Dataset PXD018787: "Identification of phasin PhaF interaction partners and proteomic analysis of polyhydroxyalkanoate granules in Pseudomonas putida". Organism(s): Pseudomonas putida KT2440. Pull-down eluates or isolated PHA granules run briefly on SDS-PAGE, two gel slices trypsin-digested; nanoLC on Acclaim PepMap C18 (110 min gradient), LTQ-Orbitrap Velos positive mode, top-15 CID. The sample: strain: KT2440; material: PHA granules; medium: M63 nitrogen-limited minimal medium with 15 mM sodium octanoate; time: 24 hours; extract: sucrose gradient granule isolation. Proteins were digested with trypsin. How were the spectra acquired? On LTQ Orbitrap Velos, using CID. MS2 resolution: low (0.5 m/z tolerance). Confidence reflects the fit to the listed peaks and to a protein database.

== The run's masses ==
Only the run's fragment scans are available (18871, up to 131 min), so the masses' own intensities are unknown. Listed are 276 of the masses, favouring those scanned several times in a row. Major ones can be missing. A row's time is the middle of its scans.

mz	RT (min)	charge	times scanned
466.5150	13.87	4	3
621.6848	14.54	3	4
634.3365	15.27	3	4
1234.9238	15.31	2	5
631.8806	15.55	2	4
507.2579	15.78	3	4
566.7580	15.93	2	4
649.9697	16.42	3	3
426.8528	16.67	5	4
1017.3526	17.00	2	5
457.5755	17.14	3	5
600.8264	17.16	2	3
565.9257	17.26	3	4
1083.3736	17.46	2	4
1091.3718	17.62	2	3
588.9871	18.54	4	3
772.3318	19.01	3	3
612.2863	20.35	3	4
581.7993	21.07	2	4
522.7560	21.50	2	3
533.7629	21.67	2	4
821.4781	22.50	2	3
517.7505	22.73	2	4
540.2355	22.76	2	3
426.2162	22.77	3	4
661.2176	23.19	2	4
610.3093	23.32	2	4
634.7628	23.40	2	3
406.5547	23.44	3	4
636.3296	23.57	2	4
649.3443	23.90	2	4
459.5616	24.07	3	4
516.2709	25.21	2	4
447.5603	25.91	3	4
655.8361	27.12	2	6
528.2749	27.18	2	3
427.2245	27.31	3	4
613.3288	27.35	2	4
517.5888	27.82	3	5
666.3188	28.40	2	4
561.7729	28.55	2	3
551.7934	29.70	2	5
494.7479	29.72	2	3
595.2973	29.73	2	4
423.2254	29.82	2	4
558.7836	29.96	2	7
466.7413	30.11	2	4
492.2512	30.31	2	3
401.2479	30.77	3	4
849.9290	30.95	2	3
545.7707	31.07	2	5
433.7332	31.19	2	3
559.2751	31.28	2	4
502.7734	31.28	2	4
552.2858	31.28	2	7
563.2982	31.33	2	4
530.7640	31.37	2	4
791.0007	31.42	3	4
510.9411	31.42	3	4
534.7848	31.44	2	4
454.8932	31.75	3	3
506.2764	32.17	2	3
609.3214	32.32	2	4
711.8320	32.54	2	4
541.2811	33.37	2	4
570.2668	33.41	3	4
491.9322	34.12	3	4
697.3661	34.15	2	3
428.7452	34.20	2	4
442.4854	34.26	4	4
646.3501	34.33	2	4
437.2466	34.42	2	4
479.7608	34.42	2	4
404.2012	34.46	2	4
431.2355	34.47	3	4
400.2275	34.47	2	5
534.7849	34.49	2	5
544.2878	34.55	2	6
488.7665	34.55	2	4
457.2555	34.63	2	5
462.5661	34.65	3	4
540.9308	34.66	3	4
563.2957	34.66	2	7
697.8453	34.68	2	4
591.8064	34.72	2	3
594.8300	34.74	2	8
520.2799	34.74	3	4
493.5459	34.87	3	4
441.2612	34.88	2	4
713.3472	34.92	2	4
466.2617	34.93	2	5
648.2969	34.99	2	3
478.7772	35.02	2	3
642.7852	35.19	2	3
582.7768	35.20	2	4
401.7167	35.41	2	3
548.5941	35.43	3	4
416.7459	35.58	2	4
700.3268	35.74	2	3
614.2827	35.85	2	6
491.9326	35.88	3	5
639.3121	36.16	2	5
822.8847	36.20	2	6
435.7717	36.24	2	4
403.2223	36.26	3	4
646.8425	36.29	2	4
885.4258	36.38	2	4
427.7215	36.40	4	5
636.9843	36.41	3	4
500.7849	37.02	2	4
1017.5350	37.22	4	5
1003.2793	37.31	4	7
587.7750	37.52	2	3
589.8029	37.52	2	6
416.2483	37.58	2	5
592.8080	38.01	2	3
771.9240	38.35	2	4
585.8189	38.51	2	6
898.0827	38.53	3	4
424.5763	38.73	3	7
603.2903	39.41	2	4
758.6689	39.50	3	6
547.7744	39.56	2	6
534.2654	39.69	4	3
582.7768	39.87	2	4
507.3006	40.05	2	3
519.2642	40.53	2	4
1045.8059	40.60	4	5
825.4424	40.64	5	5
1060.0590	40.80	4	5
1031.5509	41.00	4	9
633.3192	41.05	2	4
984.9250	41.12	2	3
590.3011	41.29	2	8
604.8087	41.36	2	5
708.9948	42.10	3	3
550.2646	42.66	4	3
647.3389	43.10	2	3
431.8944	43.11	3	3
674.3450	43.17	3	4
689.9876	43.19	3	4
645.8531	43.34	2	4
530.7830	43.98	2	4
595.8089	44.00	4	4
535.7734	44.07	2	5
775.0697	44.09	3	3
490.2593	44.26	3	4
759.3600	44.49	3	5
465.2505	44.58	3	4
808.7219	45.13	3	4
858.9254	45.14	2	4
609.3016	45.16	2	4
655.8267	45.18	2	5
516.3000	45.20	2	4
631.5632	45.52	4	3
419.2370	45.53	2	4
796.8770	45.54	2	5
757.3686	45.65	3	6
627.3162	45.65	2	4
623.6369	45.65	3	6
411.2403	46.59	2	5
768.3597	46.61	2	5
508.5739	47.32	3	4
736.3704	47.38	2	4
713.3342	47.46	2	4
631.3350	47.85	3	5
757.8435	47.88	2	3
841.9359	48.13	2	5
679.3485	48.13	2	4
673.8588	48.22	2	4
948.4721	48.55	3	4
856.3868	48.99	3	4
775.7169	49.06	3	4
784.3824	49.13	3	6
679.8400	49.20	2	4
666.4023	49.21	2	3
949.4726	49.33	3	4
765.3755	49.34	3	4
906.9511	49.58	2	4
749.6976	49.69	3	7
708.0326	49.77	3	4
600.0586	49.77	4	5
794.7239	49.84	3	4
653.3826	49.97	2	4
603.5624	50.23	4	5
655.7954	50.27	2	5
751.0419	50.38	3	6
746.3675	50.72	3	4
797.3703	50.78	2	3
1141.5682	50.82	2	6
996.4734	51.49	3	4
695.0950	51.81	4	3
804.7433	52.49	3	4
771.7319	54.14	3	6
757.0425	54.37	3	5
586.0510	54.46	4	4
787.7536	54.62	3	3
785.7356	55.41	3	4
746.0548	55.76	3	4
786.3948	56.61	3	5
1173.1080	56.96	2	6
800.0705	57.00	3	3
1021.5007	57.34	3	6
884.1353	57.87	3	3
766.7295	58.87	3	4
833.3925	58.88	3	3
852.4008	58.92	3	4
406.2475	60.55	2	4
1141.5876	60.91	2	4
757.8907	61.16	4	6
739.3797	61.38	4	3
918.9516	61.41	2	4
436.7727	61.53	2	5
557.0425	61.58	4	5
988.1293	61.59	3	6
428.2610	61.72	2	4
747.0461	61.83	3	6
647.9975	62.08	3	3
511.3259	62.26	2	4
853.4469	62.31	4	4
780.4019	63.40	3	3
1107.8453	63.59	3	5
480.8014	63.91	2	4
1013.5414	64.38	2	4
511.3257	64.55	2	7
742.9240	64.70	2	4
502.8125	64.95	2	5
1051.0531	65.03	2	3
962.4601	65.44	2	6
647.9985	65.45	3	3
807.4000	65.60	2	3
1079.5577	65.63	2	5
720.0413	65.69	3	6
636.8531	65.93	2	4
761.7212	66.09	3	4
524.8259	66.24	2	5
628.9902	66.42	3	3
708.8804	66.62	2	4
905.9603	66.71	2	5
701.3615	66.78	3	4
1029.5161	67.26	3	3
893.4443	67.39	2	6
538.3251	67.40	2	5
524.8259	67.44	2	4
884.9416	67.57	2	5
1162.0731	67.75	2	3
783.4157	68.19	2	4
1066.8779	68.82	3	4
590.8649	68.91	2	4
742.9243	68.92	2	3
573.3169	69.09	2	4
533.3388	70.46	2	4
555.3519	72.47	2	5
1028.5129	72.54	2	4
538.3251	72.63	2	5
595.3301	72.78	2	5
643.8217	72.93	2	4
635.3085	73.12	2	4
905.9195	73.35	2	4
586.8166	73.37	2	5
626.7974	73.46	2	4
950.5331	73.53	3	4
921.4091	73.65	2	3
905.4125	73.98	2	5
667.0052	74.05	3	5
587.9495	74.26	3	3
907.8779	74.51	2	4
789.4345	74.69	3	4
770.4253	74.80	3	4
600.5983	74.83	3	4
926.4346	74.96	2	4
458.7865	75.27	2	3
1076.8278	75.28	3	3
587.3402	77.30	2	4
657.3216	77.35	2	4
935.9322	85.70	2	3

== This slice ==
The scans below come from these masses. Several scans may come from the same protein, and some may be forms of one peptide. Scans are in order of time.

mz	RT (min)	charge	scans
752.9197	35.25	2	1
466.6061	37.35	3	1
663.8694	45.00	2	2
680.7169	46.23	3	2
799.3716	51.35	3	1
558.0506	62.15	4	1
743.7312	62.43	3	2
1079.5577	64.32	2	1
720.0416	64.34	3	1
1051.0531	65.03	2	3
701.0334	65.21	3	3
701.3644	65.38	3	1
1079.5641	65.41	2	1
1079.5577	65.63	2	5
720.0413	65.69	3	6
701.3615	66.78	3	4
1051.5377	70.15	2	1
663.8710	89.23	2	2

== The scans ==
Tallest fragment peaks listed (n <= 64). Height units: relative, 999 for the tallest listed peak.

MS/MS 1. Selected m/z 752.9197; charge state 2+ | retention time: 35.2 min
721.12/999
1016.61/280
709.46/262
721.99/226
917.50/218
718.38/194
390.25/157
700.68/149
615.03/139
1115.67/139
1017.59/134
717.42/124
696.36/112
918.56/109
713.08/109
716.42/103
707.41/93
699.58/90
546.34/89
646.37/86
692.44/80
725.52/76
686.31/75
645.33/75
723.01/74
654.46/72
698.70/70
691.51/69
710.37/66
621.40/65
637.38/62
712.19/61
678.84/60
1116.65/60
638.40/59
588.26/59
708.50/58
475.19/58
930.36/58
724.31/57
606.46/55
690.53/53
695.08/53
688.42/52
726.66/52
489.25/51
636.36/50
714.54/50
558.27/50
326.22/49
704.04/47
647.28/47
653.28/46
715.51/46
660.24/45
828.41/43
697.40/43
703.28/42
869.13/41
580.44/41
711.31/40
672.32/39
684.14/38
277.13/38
Leading candidate: M[+15.9949]ELVVK[+57.0215]SVAAASVK
Est. probability: 70%
Not ruled out: n/a
Ion assignments:
277.13 → b2
390.25 → b3
475.19 → y5
489.25 → b4
546.34 → y6
588.26 → b5
615.03 → y12^2
645.33 → y7
917.50 → y9
918.56 → y9+i
1016.61 → y10
1017.59 → y10+i
1115.67 → y11
1116.65 → y11+i

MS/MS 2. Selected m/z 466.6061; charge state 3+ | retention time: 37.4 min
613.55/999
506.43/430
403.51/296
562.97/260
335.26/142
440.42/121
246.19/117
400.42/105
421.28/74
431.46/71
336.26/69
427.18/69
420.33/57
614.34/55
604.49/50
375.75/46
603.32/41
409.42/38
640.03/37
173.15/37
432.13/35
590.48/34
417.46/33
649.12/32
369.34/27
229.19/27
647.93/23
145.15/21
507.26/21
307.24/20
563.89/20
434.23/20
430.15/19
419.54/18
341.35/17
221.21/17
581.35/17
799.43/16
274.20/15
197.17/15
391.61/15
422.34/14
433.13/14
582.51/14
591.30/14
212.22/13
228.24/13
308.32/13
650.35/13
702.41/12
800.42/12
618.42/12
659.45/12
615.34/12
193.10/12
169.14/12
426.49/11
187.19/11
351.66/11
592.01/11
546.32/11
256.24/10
Leading candidate: TATLVLPVGENRK
Est. probability: 99%
Not ruled out: n/a
Ion assignments:
145.15 → a2
173.15 → b2
246.19 → a3
369.34 → b4-18
400.42 → y7^2
403.51 → y11-18^3
417.46 → y3
506.43 → y9^2
562.97 → y10^2
603.32 → y5
613.55 → y11^2
649.12 → y12^2

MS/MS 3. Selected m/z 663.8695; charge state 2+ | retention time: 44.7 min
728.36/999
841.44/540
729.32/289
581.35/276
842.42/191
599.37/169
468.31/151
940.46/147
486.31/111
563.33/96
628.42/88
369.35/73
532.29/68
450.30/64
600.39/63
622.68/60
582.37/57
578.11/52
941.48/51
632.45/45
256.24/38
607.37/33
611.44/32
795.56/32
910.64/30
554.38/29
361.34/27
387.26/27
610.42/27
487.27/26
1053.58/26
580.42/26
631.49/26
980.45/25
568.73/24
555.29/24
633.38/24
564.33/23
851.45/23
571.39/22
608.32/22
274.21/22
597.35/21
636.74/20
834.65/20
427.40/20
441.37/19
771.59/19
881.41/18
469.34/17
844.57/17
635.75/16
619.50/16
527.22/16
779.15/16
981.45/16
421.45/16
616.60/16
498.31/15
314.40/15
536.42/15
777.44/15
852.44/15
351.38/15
Leading candidate: TATLVLPVGE[+57.0215]NR
Est. probability: 65%
Not ruled out: n/a
Ion assignments:
256.24 → b3-18
274.21 → b3
369.35 → b4-18
387.26 → b4
468.31 → b5-18
469.34 → b5-18+i
486.31 → b5
487.27 → b5+i
532.29 → y4
571.39 → a6
581.35 → b6-18
582.37 → b6-18+i
599.37 → b6
600.39 → b6+i
728.36 → y6
729.32 → y6+i
795.56 → b8
841.44 → y7
842.42 → y7+i
940.46 → y8
941.48 → y8+i
1053.58 → y9

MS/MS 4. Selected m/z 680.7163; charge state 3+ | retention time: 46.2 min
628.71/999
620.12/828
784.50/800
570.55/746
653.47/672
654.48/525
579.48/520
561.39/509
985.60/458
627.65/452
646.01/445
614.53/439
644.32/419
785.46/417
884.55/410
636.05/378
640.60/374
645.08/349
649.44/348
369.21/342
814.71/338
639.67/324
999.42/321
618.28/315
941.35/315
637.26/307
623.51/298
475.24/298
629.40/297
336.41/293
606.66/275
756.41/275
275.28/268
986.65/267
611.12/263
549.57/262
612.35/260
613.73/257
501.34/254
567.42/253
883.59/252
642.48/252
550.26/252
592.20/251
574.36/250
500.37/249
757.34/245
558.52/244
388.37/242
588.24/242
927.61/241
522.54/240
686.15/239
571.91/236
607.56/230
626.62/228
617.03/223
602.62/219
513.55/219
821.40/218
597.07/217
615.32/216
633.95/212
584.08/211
Leading candidate: SVAAASVK[+57.0215]TATLVLPVGENR
Est. probability: 20%
Not ruled out: [+57.0215]-SVAAASVKTATLVLPVGENR [15%]
The fragments leave the site open.
Ion assignments, taking the likeliest candidate:
336.41 → y6^2
475.24 → y4
549.57 → y10^2
574.36 → y5
579.48 → b12^2
628.71 → b13^2
784.50 → y7
785.46 → y7+i
821.40 → y15^2
883.59 → y8
927.61 → y18^2

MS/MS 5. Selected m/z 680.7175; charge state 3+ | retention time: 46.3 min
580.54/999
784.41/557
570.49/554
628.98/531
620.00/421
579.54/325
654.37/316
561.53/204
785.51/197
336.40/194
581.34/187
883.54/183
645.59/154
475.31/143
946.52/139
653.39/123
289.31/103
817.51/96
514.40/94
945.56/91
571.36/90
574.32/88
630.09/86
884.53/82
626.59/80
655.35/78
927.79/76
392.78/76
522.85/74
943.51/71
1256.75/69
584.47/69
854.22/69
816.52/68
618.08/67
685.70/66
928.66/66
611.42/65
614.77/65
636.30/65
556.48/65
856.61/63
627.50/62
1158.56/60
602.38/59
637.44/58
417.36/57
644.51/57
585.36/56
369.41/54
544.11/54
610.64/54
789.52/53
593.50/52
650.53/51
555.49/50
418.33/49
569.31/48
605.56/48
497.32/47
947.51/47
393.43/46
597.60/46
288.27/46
Leading candidate: SVAAASVK[+57.0215]TATLVLPVGENR
Est. probability: 45%
Not ruled out: [+57.0215]-SVAAASVKTATLVLPVGENR [25%]
The fragments leave the site open.
Ion assignments, taking the likeliest candidate:
289.31 → y2
336.40 → y6^2
392.78 → y7^2
475.31 → y4
522.85 → b11^2
570.49 → b12-18^2
574.32 → y5
579.54 → b12^2
620.00 → b13-18^2
628.98 → b13^2
653.39 → y6-18
654.37 → y6-17
655.35 → y6-17+i
685.70 → b14^2
784.41 → y7
785.51 → y7+i
856.61 → y16^2
883.54 → y8
884.53 → y8+i
927.79 → y18^2
943.51 → b10
1256.75 → b13

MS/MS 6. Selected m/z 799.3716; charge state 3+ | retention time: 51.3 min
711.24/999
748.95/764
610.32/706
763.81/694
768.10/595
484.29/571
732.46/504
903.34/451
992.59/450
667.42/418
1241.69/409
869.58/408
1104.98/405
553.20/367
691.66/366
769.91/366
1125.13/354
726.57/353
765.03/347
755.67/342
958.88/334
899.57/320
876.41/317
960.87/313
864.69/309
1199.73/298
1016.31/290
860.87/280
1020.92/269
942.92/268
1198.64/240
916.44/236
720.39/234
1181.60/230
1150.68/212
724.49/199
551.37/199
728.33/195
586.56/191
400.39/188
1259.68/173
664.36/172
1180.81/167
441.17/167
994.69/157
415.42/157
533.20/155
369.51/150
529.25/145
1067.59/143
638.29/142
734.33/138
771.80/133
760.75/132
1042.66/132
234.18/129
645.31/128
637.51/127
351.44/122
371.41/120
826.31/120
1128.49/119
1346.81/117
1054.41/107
Leading candidate: none found

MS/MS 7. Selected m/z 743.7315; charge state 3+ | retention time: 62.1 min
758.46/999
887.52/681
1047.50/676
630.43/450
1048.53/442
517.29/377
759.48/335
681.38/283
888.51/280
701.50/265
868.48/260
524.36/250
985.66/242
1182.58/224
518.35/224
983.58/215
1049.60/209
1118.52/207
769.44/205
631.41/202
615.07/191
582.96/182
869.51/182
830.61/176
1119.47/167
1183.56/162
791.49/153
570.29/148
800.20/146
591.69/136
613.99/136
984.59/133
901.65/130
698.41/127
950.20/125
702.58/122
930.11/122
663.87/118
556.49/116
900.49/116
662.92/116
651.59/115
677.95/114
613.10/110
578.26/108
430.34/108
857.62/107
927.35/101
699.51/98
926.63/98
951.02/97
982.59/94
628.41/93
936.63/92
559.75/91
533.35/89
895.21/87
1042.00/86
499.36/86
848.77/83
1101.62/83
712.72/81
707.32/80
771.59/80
Leading candidate: KLGTVAQAVDQAC[+57.0215]EGAISAVLK
Est. probability: 99%
Not ruled out: n/a
Ion assignments:
430.34 → y4
499.36 → b5 or y5-18
517.29 → y5
556.49 → b11^2
559.75 → y11^2
570.29 → b6
630.43 → y6
631.41 → y6+i
681.38 → y13^2 or b7-17
698.41 → b7
701.50 → y7
702.58 → y7+i
758.46 → y8
759.48 → y8+i
769.44 → b8
830.61 → y16^2
868.48 → b9
887.52 → y9
888.51 → y9+i
900.49 → b18^2
983.58 → b10
984.59 → b10+i
985.66 → b20^2 or y20-18^2
1042.00 → b21^2 or y21-18^2
1047.50 → y10
1048.53 → y10+i
1118.52 → y11
1119.47 → y11+i
1182.58 → b12
1183.56 → b12+i

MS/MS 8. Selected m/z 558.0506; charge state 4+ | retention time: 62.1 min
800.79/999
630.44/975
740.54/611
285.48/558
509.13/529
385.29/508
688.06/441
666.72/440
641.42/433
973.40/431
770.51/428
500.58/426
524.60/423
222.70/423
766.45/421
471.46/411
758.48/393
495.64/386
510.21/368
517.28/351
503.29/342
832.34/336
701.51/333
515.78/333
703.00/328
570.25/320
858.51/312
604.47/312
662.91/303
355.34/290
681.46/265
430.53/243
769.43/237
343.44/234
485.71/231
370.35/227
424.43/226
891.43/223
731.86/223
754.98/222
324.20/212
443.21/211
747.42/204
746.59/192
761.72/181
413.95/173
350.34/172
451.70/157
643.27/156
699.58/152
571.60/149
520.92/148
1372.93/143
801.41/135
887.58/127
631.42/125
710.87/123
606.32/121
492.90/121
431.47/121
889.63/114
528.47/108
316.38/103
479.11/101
The same neutral mass as scan 7, at another charge and at about the same time. Recurring here: scan 7's b6, b8, y4, y5, y6, y7, y8 and y9.
Leading candidate: KLGTVAQAVDQAC[+57.0215]EGAISAVLK
Est. probability: 99%
Not ruled out: n/a
Ion assignments:
385.29 → b8^2
430.53 → y4
517.28 → y5
570.25 → b6
630.44 → y6
631.42 → y6+i
681.46 → y13^2 or b7-17
701.51 → y7
758.48 → y8
766.45 → y15^2
769.43 → b8
800.79 → b16^2
887.58 → y9
891.43 → b18-18^2

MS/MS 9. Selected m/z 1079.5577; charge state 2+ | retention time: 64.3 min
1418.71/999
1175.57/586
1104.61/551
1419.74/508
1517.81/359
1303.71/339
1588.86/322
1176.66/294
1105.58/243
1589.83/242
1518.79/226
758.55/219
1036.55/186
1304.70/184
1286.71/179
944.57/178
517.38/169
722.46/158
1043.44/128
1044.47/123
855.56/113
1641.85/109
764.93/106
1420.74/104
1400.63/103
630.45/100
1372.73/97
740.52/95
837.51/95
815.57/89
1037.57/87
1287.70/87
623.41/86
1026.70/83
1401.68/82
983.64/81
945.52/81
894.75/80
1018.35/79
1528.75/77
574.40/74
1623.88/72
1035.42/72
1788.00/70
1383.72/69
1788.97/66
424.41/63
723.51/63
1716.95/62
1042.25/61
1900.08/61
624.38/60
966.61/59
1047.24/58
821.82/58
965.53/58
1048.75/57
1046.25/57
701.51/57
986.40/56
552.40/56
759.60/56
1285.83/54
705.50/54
Compared with scan 7, this peptide measures about 71.07 Da lighter. The peaks in common include scan 7's y5, y6, y7 and y8.
Leading candidate: LGTVAQAVDQAC[+57.0215]E[+57.0215]GAISAVLK
Est. probability: 75%
Not ruled out: n/a
Ion assignments:
424.41 → b5-18
517.38 → y5
552.40 → b6-18
623.41 → b7-18
630.45 → y6
701.51 → y7
722.46 → b8-18
740.52 → b8
758.55 → y8
837.51 → b9-18
855.56 → b9
894.75 → y17^2
944.57 → y9
945.52 → y9+i
965.53 → b10-18
966.61 → b10-17
983.64 → b10
1036.55 → b11-18
1104.61 → y10
1105.58 → y10+i
1175.57 → y11
1176.66 → y11+i
1285.83 → y12-18
1286.71 → y12-17
1287.70 → y12-17+i
1303.71 → y12
1304.70 → y12+i
1372.73 → a13
1383.72 → b13-17
1400.63 → b13
1418.71 → y13
1419.74 → y13+i
1517.81 → y14
1518.79 → y14+i
1528.75 → b15
1588.86 → y15
1589.83 → y15+i
1623.88 → b16-18
1641.85 → b16
1716.95 → y16
1788.00 → y17
1788.97 → y17+i

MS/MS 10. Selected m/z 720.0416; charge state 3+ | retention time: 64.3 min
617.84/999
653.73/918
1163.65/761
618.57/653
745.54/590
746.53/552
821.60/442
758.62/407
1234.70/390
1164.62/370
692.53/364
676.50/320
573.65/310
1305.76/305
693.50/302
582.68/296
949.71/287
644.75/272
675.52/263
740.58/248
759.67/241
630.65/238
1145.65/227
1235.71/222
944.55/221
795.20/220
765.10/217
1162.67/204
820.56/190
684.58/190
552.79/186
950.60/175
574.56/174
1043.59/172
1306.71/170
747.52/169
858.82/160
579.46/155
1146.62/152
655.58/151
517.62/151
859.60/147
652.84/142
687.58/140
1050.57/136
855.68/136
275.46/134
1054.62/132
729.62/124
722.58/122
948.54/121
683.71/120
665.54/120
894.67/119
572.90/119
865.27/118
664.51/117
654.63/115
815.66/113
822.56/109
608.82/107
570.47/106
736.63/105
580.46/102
Against scan 7, this peptide measures about 71.07 Da lighter. Recurring here: scan 7's y5, y6 and y8. Moved by the same mass, divided by the ion's charge: scan 7's b18^2 to 865.27 (b17^2 here), y16^2 to 795.20 (y15^2 here).
Leading candidate: LGTVAQAVDQAC[+57.0215]E[+57.0215]GAISAVLK
Est. probability: 75%
Not ruled out: n/a
Ion assignments:
517.62 → y5
552.79 → y10^2
570.47 → b6
630.65 → y6
652.84 → y12^2
684.58 → y7-17
722.58 → b8-18
729.62 → b14^2
740.58 → b8
758.62 → y8
765.10 → b15^2
795.20 → y15^2
821.60 → b16^2
855.68 → b9
865.27 → b17^2
894.67 → y17^2
1054.62 → b11

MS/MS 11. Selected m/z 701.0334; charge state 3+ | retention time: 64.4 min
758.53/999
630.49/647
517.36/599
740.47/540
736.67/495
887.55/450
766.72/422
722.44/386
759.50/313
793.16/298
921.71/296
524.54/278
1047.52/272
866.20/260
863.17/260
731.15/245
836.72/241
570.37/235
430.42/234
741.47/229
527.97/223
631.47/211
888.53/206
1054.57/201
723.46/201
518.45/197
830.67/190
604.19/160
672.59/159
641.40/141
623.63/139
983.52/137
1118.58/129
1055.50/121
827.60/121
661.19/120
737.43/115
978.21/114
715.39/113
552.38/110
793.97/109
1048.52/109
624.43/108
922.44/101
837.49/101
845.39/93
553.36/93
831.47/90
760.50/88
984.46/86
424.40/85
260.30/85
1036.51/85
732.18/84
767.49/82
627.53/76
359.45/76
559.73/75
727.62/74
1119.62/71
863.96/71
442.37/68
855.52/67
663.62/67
Relative to scan 7, this peptide measures about 128.09 Da lighter. Recurring here: that scan's y5, y6, y8, y9, y10, y11, y11^2 and y16^2. Moved by the same mass: that scan's b6 to 442.37 (b5 here), b7 to 570.37 (b6 here), b8 to 641.40 (b7 here), b9 to 740.47 (b8 here), b10 to 855.52 (b9 here).
Leading candidate: LGTVAQAVDQAC[+57.0215]EGAISAVLK
Est. probability: 99%
Not ruled out: n/a
Ion assignments:
260.30 → y2
359.45 → y3
430.42 → y4
442.37 → b5
517.36 → y5
518.45 → y5+i
524.54 → y10^2
527.97 → b11^2
552.38 → b6-18
559.73 → y11^2
570.37 → b6
630.49 → y6
631.47 → y6+i
641.40 → b7
663.62 → b13-18^2
672.59 → b13^2 or y13-18^2
727.62 → b15-18^2
731.15 → y14^2
736.67 → b15^2
740.47 → b8
758.53 → y8
759.50 → y8+i
766.72 → y15^2
793.16 → b16^2
827.60 → b17-18^2 or a9
830.67 → y16^2
836.72 → b17^2
855.52 → b9
863.17 → b18-18^2
866.20 → y17^2
887.55 → y9
888.53 → y9+i
921.71 → b19^2
978.21 → b20^2
983.52 → b10
984.46 → b10+i
1047.52 → y10
1048.52 → y10+i
1054.57 → b11
1055.50 → b11+i
1118.58 → y11
1119.62 → y11+i

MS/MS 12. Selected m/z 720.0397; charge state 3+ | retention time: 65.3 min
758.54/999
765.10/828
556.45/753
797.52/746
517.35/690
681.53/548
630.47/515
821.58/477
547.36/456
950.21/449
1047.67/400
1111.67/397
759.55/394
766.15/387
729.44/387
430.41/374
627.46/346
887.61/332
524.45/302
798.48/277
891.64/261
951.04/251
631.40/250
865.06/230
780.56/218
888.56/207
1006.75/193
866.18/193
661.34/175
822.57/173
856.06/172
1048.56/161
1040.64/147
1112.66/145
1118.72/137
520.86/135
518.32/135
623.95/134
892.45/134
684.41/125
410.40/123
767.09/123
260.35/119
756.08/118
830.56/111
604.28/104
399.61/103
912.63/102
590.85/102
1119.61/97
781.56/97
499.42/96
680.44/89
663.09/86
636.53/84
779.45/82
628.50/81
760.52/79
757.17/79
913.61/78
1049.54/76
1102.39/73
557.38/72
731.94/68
Leading candidate: [+57.0215]-LGTVAQAVDQAC[+57.0215]EGAISAVLK
Est. probability: 35%
Not ruled out: n/a
Ion assignments:
260.35 → y2
410.40 → b4-18
430.41 → y4
499.42 → b5
517.35 → y5
518.32 → y5+i
520.86 → b10^2
524.45 → y10^2
547.36 → b11-18^2
556.45 → b11^2
623.95 → y12^2
627.46 → b6
628.50 → b6+i
630.47 → y6
631.40 → y6+i
636.53 → b12^2
680.44 → b7-18
681.53 → y13^2
729.44 → b14^2
756.08 → b15-18^2
758.54 → y8
759.55 → y8+i
765.10 → b15^2
779.45 → b8-18
780.56 → b8-17
781.56 → b8-17+i
797.52 → b8
798.48 → b8+i
821.58 → b16^2
830.56 → y16^2
856.06 → b17-18^2
865.06 → b17^2
887.61 → y9
888.56 → y9+i
891.64 → b18-18^2
912.63 → b9
950.21 → b19^2
1006.75 → b20^2
1040.64 → b10
1047.67 → y10
1048.56 → y10+i
1111.67 → b11
1112.66 → b11+i
1118.72 → y11
1119.61 → y11+i

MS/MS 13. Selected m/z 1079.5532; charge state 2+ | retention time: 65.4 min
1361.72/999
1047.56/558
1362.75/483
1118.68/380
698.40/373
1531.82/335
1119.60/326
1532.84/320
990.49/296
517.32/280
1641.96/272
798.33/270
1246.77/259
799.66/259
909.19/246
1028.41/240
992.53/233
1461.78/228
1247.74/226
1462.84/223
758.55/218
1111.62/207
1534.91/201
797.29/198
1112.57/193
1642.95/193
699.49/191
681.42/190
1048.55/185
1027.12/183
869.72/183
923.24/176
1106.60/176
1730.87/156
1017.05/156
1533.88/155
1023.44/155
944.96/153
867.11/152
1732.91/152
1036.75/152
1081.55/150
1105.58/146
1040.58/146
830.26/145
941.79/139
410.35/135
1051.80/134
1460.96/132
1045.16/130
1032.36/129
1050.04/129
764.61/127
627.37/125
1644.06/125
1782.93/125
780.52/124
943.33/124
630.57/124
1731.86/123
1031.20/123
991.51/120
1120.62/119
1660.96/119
Against scan 11, the neutral mass is about 57.01 Da heavier. Recurring here: scan 11's y5, y6, y8, y10 and y11. Shifted by that mass: scan 11's b6 to 627.37, b7 to 698.40, b10 to 1040.58, b11 to 1111.62.
Leading candidate: [+57.0215]-LGTVAQAVDQAC[+57.0215]EGAISAVLK
Est. probability: 70%
Not ruled out: n/a
Ion assignments:
410.35 → b4-18
517.32 → y5
627.37 → b6
630.57 → y6
681.42 → b7-17
698.40 → b7
699.49 → b7+i
758.55 → y8
780.52 → b8-17
1040.58 → b10
1047.56 → y10
1048.55 → y10+i
1111.62 → b11
1118.68 → y11
1119.60 → y11+i
1246.77 → y12
1247.74 → y12+i
1361.72 → y13
1362.75 → y13+i
1531.82 → y15
1532.84 → y15+i
1641.96 → b16 or y16-18
1730.87 → y17
1731.86 → y17+i
1782.93 → b18-17

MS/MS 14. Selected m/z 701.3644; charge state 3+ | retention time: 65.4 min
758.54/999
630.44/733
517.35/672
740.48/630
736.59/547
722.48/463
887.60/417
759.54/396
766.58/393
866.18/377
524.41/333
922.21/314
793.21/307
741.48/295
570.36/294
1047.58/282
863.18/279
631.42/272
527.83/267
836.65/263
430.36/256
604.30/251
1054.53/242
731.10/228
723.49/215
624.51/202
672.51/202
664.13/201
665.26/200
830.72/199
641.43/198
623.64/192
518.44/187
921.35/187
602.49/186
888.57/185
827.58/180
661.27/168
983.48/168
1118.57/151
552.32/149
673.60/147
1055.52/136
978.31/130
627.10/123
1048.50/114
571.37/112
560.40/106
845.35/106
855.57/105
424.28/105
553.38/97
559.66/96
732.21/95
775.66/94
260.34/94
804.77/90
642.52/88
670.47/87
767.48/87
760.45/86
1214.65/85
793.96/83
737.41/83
Leading candidate: LGTVAQAVDQAC[+57.0215]EGAISAVLK at M+1
Est. probability: 90%
Not ruled out: n/a
Ion assignments:
260.34 → y2
424.28 → b5-18
430.36 → y4
517.35 → y5
518.44 → y5+i
524.41 → y10^2
527.83 → b11^2
552.32 → b6-18
570.36 → b6
571.37 → b6+i
630.44 → y6
631.42 → y6+i
641.43 → b7
642.52 → b7+i
672.51 → b13^2 or y13-18^2
722.48 → b8-18
731.10 → y14^2
736.59 → b15^2
740.48 → b8
758.54 → y8
759.54 → y8+i
766.58 → y15^2
793.21 → b16^2
827.58 → b17-18^2 or a9
830.72 → y16^2
836.65 → b17^2
855.57 → b9
863.18 → b18-18^2
866.18 → y17^2
887.60 → y9
888.57 → y9+i
978.31 → b20^2
983.48 → b10
1047.58 → y10
1048.50 → y10+i
1054.53 → b11
1055.52 → b11+i
1118.57 → y11
1214.65 → b12

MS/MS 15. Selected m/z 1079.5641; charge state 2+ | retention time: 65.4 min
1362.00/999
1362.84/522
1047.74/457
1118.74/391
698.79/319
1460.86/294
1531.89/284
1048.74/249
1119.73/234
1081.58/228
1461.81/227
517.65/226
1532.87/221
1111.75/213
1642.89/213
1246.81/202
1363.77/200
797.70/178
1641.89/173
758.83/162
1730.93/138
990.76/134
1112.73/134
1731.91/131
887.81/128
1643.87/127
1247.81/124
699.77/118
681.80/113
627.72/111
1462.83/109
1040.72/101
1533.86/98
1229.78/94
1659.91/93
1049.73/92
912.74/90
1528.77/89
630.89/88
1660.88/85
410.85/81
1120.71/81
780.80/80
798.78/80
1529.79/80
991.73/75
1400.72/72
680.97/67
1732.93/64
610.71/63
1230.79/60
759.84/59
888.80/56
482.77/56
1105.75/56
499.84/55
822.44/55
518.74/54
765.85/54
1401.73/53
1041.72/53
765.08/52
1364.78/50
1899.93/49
Leading candidate: [+57.0215]-LGTVAQAVDQAC[+57.0215]EGAISAVLK
Est. probability: 35%
Not ruled out: n/a
Ion assignments:
517.65 → y5
518.74 → y5+i
610.71 → b6-17
627.72 → b6
681.80 → y13^2
698.79 → b7
699.77 → b7+i
758.83 → y8
759.84 → y8+i
797.70 → b8
798.78 → b8+i
887.81 → y9
888.80 → y9+i
912.74 → b9
1040.72 → b10
1041.72 → b10+i
1047.74 → y10
1048.74 → y10+i
1111.75 → b11
1112.73 → b11+i
1118.74 → y11
1119.73 → y11+i
1229.78 → y12-17
1230.79 → y12-17+i
1246.81 → y12
1247.81 → y12+i
1362.00 → y13
1362.84 → y13+i
1400.72 → b13
1401.73 → b13+i
1460.86 → y14
1461.81 → y14+i
1528.77 → b15
1529.79 → b15+i
1531.89 → y15
1532.87 → y15+i
1641.89 → b16
1642.89 → y16-17
1643.87 → y16-17+i
1659.91 → y16
1660.88 → y16+i
1730.93 → y17
1731.91 → y17+i

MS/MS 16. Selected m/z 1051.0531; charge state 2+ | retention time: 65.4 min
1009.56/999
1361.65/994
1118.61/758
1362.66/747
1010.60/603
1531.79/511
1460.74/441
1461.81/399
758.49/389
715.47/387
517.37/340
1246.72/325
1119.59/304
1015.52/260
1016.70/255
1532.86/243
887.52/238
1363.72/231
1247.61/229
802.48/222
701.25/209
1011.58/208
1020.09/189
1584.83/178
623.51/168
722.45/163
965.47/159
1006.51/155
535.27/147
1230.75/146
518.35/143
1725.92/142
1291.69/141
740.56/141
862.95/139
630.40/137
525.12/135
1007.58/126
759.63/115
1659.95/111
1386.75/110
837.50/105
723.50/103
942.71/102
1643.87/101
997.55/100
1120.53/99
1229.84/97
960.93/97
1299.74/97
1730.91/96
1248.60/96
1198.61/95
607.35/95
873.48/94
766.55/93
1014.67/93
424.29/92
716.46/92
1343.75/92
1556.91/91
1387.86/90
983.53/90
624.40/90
The same neutral mass as scan 11, at another charge. Recurring here: that scan's b10, y5, y6, y8, y9, y11 and y15^2.
Leading candidate: LGTVAQAVDQAC[+57.0215]EGAISAVLK
Est. probability: 90%
Not ruled out: n/a
Ion assignments:
424.29 → b5-18
517.37 → y5
518.35 → y5+i
630.40 → y6
722.45 → b8-18
740.56 → b8 or y8-18
758.49 → y8
759.63 → y8+i
766.55 → y15^2
837.50 → b9-18
887.52 → y9
965.47 → b10-18
983.53 → b10
1118.61 → y11
1119.59 → y11+i
1246.72 → y12
1247.61 → y12+i
1343.75 → b13 or y13-18
1361.65 → y13
1362.66 → y13+i
1460.74 → y14
1461.81 → y14+i
1531.79 → y15
1532.86 → y15+i
1584.83 → b16
1659.95 → y16
1725.92 → b18-17
1730.91 → y17

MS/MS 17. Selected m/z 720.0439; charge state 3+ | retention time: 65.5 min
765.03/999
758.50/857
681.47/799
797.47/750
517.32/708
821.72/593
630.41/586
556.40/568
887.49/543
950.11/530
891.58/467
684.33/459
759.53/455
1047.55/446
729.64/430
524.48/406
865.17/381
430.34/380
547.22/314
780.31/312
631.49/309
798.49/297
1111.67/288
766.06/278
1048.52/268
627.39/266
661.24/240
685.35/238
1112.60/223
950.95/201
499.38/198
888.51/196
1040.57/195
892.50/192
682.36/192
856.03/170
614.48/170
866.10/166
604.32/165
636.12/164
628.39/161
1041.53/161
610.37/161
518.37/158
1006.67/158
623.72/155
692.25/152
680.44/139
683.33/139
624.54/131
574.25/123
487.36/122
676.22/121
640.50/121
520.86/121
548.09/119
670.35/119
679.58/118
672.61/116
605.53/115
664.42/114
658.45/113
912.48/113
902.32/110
Leading candidate: [+57.0215]-LGTVAQAVDQAC[+57.0215]EGAISAVLK
Est. probability: 40%
Not ruled out: n/a
Ion assignments:
430.34 → y4
499.38 → b5 or y5-18
517.32 → y5
518.37 → y5+i
520.86 → b10^2
524.48 → y10^2
556.40 → b11^2
610.37 → b6-17
627.39 → b6
630.41 → y6
631.49 → y6+i
670.35 → a7
681.47 → y13^2
729.64 → b14^2
758.50 → y8
759.53 → y8+i
765.03 → b15^2
797.47 → b8
798.49 → b8+i
821.72 → b16^2
856.03 → b17-18^2
865.17 → b17^2
887.49 → y9
888.51 → y9+i
891.58 → b18-18^2
912.48 → b9
950.11 → b19^2
1006.67 → b20^2
1040.57 → b10
1041.53 → b10+i
1047.55 → y10
1048.52 → y10+i
1111.67 → b11
1112.60 → b11+i

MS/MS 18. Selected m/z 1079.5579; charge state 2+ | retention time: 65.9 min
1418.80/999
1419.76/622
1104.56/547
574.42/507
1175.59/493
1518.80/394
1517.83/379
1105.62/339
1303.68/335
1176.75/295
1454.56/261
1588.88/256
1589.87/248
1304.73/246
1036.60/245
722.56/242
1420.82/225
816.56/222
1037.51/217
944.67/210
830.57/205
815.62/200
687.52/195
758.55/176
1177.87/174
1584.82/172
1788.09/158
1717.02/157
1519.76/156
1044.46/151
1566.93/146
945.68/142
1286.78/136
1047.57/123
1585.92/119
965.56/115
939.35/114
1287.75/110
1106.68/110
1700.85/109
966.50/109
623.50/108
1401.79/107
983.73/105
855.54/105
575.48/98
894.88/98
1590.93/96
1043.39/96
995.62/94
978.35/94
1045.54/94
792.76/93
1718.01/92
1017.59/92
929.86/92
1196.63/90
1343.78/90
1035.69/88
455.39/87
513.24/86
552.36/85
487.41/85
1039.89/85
Leading candidate: unidentified

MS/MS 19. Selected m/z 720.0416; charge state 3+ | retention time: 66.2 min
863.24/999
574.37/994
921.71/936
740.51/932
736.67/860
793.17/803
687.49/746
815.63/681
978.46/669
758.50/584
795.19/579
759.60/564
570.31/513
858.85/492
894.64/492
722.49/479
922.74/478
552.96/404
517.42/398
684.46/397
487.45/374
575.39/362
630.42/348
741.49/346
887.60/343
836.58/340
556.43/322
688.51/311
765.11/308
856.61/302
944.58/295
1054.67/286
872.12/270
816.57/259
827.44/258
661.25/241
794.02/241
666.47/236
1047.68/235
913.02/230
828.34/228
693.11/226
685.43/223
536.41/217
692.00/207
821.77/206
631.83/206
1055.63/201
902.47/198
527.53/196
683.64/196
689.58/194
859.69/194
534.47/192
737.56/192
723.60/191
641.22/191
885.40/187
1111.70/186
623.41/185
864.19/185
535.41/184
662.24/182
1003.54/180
Leading candidate: unidentified

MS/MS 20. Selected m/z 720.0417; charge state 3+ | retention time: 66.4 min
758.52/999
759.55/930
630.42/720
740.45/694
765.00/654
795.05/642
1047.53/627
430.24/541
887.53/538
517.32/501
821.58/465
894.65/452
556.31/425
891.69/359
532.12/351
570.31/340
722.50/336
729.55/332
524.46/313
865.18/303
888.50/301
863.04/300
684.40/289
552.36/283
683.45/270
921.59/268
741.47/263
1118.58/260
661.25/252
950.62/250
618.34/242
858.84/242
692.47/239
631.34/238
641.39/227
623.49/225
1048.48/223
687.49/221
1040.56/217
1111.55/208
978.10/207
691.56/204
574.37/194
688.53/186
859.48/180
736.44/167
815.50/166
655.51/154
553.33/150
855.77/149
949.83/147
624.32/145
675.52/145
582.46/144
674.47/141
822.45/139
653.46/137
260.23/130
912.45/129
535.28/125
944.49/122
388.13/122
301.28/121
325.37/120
Compared with scan 16, the neutral mass is about 57.01 Da heavier. Recurring here: that scan's y5, y6, y8, y9 and y11. Moved by the same mass, divided by the ion's charge: scan 16's b10 to 1040.56, y15^2 to 795.05.
Leading candidate: LGTVAQAVD[+57.0215]QAC[+57.0215]EGAISAVLK
Est. probability: 75%
Not ruled out: n/a
Ion assignments:
260.23 → y2
430.24 → y4
517.32 → y5
524.46 → y10^2
552.36 → b6-18
556.31 → b11^2
570.31 → b6
630.42 → y6
631.34 → y6+i
641.39 → b7
683.45 → y7-18
684.40 → y7-17
729.55 → b14^2
740.45 → b8
758.52 → y8
765.00 → b15^2
795.05 → y15^2
821.58 → b16^2
858.84 → y16^2
865.18 → b17^2
887.53 → y9
888.50 → y9+i
894.65 → y17^2
912.45 → b9
1040.56 → b10
1047.53 → y10
1048.48 → y10+i
1111.55 → b11
1118.58 → y11

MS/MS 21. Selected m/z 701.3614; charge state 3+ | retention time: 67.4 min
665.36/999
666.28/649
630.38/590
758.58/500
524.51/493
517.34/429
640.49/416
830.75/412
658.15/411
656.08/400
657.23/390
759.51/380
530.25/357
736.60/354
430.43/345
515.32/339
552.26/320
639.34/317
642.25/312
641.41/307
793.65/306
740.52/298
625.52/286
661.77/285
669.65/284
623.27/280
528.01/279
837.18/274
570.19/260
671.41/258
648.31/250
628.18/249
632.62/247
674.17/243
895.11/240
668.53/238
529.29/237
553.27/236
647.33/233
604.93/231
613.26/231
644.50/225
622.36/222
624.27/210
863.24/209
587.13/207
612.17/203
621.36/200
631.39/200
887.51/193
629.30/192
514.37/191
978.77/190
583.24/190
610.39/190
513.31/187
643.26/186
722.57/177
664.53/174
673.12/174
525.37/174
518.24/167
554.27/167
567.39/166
Compared with scan 16, the neutral mass is about 0.97 Da heavier. The peaks in common include that scan's y5, y6, y8 and y9.
Leading candidate: LGTVAQAVDQ[+0.9840]AC[+57.0215]EGAISAVLK
Est. probability: 95%
Not ruled out: n/a
Ion assignments:
430.43 → y4
517.34 → y5
518.24 → y5+i
524.51 → y10^2
630.38 → y6
631.39 → y6+i
673.12 → b13^2 or y13-18^2
740.52 → b8
758.58 → y8
793.65 → b16^2
837.18 → b17^2
887.51 → y9
978.77 → b20^2

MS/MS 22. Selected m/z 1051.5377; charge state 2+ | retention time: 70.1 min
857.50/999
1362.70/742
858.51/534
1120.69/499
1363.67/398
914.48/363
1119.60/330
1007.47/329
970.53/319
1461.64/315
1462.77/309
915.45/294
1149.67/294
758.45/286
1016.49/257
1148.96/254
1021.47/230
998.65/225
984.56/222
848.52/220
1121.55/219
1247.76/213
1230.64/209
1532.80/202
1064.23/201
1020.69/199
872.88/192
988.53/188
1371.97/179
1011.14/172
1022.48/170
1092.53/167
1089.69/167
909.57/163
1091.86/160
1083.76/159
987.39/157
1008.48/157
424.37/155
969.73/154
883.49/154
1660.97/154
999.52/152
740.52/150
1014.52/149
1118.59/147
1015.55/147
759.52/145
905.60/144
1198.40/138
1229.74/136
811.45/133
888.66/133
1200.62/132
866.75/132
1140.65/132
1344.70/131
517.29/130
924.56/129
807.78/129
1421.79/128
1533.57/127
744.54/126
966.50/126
Relative to scan 16, the neutral mass is about 0.97 Da heavier. Shared peaks include that scan's y5, y8 and y11.
Leading candidate: LGTVAQAVDQ[+0.9840]AC[+57.0215]EGAISAVLK
Est. probability: 95%
Not ruled out: n/a
Ion assignments:
424.37 → b5-18
517.29 → y5
740.52 → b8 or y8-18
758.45 → y8
759.52 → y8+i
857.50 → y17-18^2
866.75 → y17^2
966.50 → b10-18 or y19^2
984.56 → b10
1118.59 → y11
1230.64 → y12-17
1247.76 → y12
1344.70 → b13 or y13-18
1362.70 → y13
1363.67 → y13+i
1461.64 → y14
1462.77 → y14+i
1532.80 → y15
1660.97 → y16

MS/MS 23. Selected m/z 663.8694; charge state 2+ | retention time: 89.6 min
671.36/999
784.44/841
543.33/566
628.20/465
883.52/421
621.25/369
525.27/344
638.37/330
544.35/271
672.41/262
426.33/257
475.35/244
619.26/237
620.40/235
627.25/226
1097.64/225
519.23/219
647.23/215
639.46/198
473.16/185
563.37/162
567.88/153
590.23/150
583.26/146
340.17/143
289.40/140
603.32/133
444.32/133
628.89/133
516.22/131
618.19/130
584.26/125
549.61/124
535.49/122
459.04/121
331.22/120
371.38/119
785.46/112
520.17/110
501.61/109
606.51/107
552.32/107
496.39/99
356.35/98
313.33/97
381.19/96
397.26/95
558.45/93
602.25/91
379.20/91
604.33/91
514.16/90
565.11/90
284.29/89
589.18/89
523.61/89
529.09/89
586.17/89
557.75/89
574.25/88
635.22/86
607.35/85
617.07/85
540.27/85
Leading candidate: [+57.0215]-TATLVLPVGENR
Est. probability: 65%
Not ruled out: n/a
Ion assignments:
331.22 → b3
426.33 → b4-18
444.32 → b4
475.35 → y4
525.27 → b5-18
543.33 → b5
544.35 → b5+i
574.25 → y5
638.37 → b6-18
671.36 → y6
672.41 → y6+i
784.44 → y7
785.46 → y7+i
883.52 → y8
1097.64 → y10

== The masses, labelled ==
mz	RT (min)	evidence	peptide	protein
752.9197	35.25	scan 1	M[+15.9949]ELVVK[+57.0215]SVAAASVK (uncertain)	pepA, if the peptide is right
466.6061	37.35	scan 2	TATLVLPVGENRK	pepA
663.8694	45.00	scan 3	TATLVLPVGE[+57.0215]NR (uncertain)	pepA, if the peptide is right
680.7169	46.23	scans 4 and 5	SVAAASVK[+57.0215]TATLVLPVGENR (only a guess)	pepA, if the peptide is right
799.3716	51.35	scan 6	unknown	-
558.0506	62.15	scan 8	KLGTVAQAVDQAC[+57.0215]EGAISAVLK	pepA
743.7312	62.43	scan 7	KLGTVAQAVDQAC[+57.0215]EGAISAVLK	pepA
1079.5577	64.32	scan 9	LGTVAQAVDQAC[+57.0215]E[+57.0215]GAISAVLK (uncertain)	pepA, if the peptide is right
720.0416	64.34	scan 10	LGTVAQAVDQAC[+57.0215]E[+57.0215]GAISAVLK (uncertain)	pepA, if the peptide is right
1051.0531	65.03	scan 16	LGTVAQAVDQAC[+57.0215]EGAISAVLK	pepA
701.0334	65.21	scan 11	LGTVAQAVDQAC[+57.0215]EGAISAVLK	pepA
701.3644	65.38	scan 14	LGTVAQAVDQAC[+57.0215]EGAISAVLK at M+1	pepA
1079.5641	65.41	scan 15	[+57.0215]-LGTVAQAVDQAC[+57.0215]EGAISAVLK (only a guess)	pepA, if the peptide is right
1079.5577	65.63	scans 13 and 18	[+57.0215]-LGTVAQAVDQAC[+57.0215]EGAISAVLK (uncertain)	pepA, if the peptide is right
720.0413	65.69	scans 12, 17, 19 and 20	LGTVAQAVD[+57.0215]QAC[+57.0215]EGAISAVLK (uncertain)	pepA, if the peptide is right
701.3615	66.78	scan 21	LGTVAQAVDQ[+0.9840]AC[+57.0215]EGAISAVLK	pepA
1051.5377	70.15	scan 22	LGTVAQAVDQ[+0.9840]AC[+57.0215]EGAISAVLK	pepA
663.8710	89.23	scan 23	[+57.0215]-TATLVLPVGENR (uncertain)	pepA, if the peptide is right

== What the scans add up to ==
- Scans 2, 7, 8, 11, 14, 16, 21 and 22: 3 peptides of Probable cytosol aminopeptidase (pepA, Q88P73). These scans cover residues 15-48 of its 497 residues. Scans 1, 3, 4, 5, 9, 10, 12, 13, 15, 17, 20 and 23 may belong here too.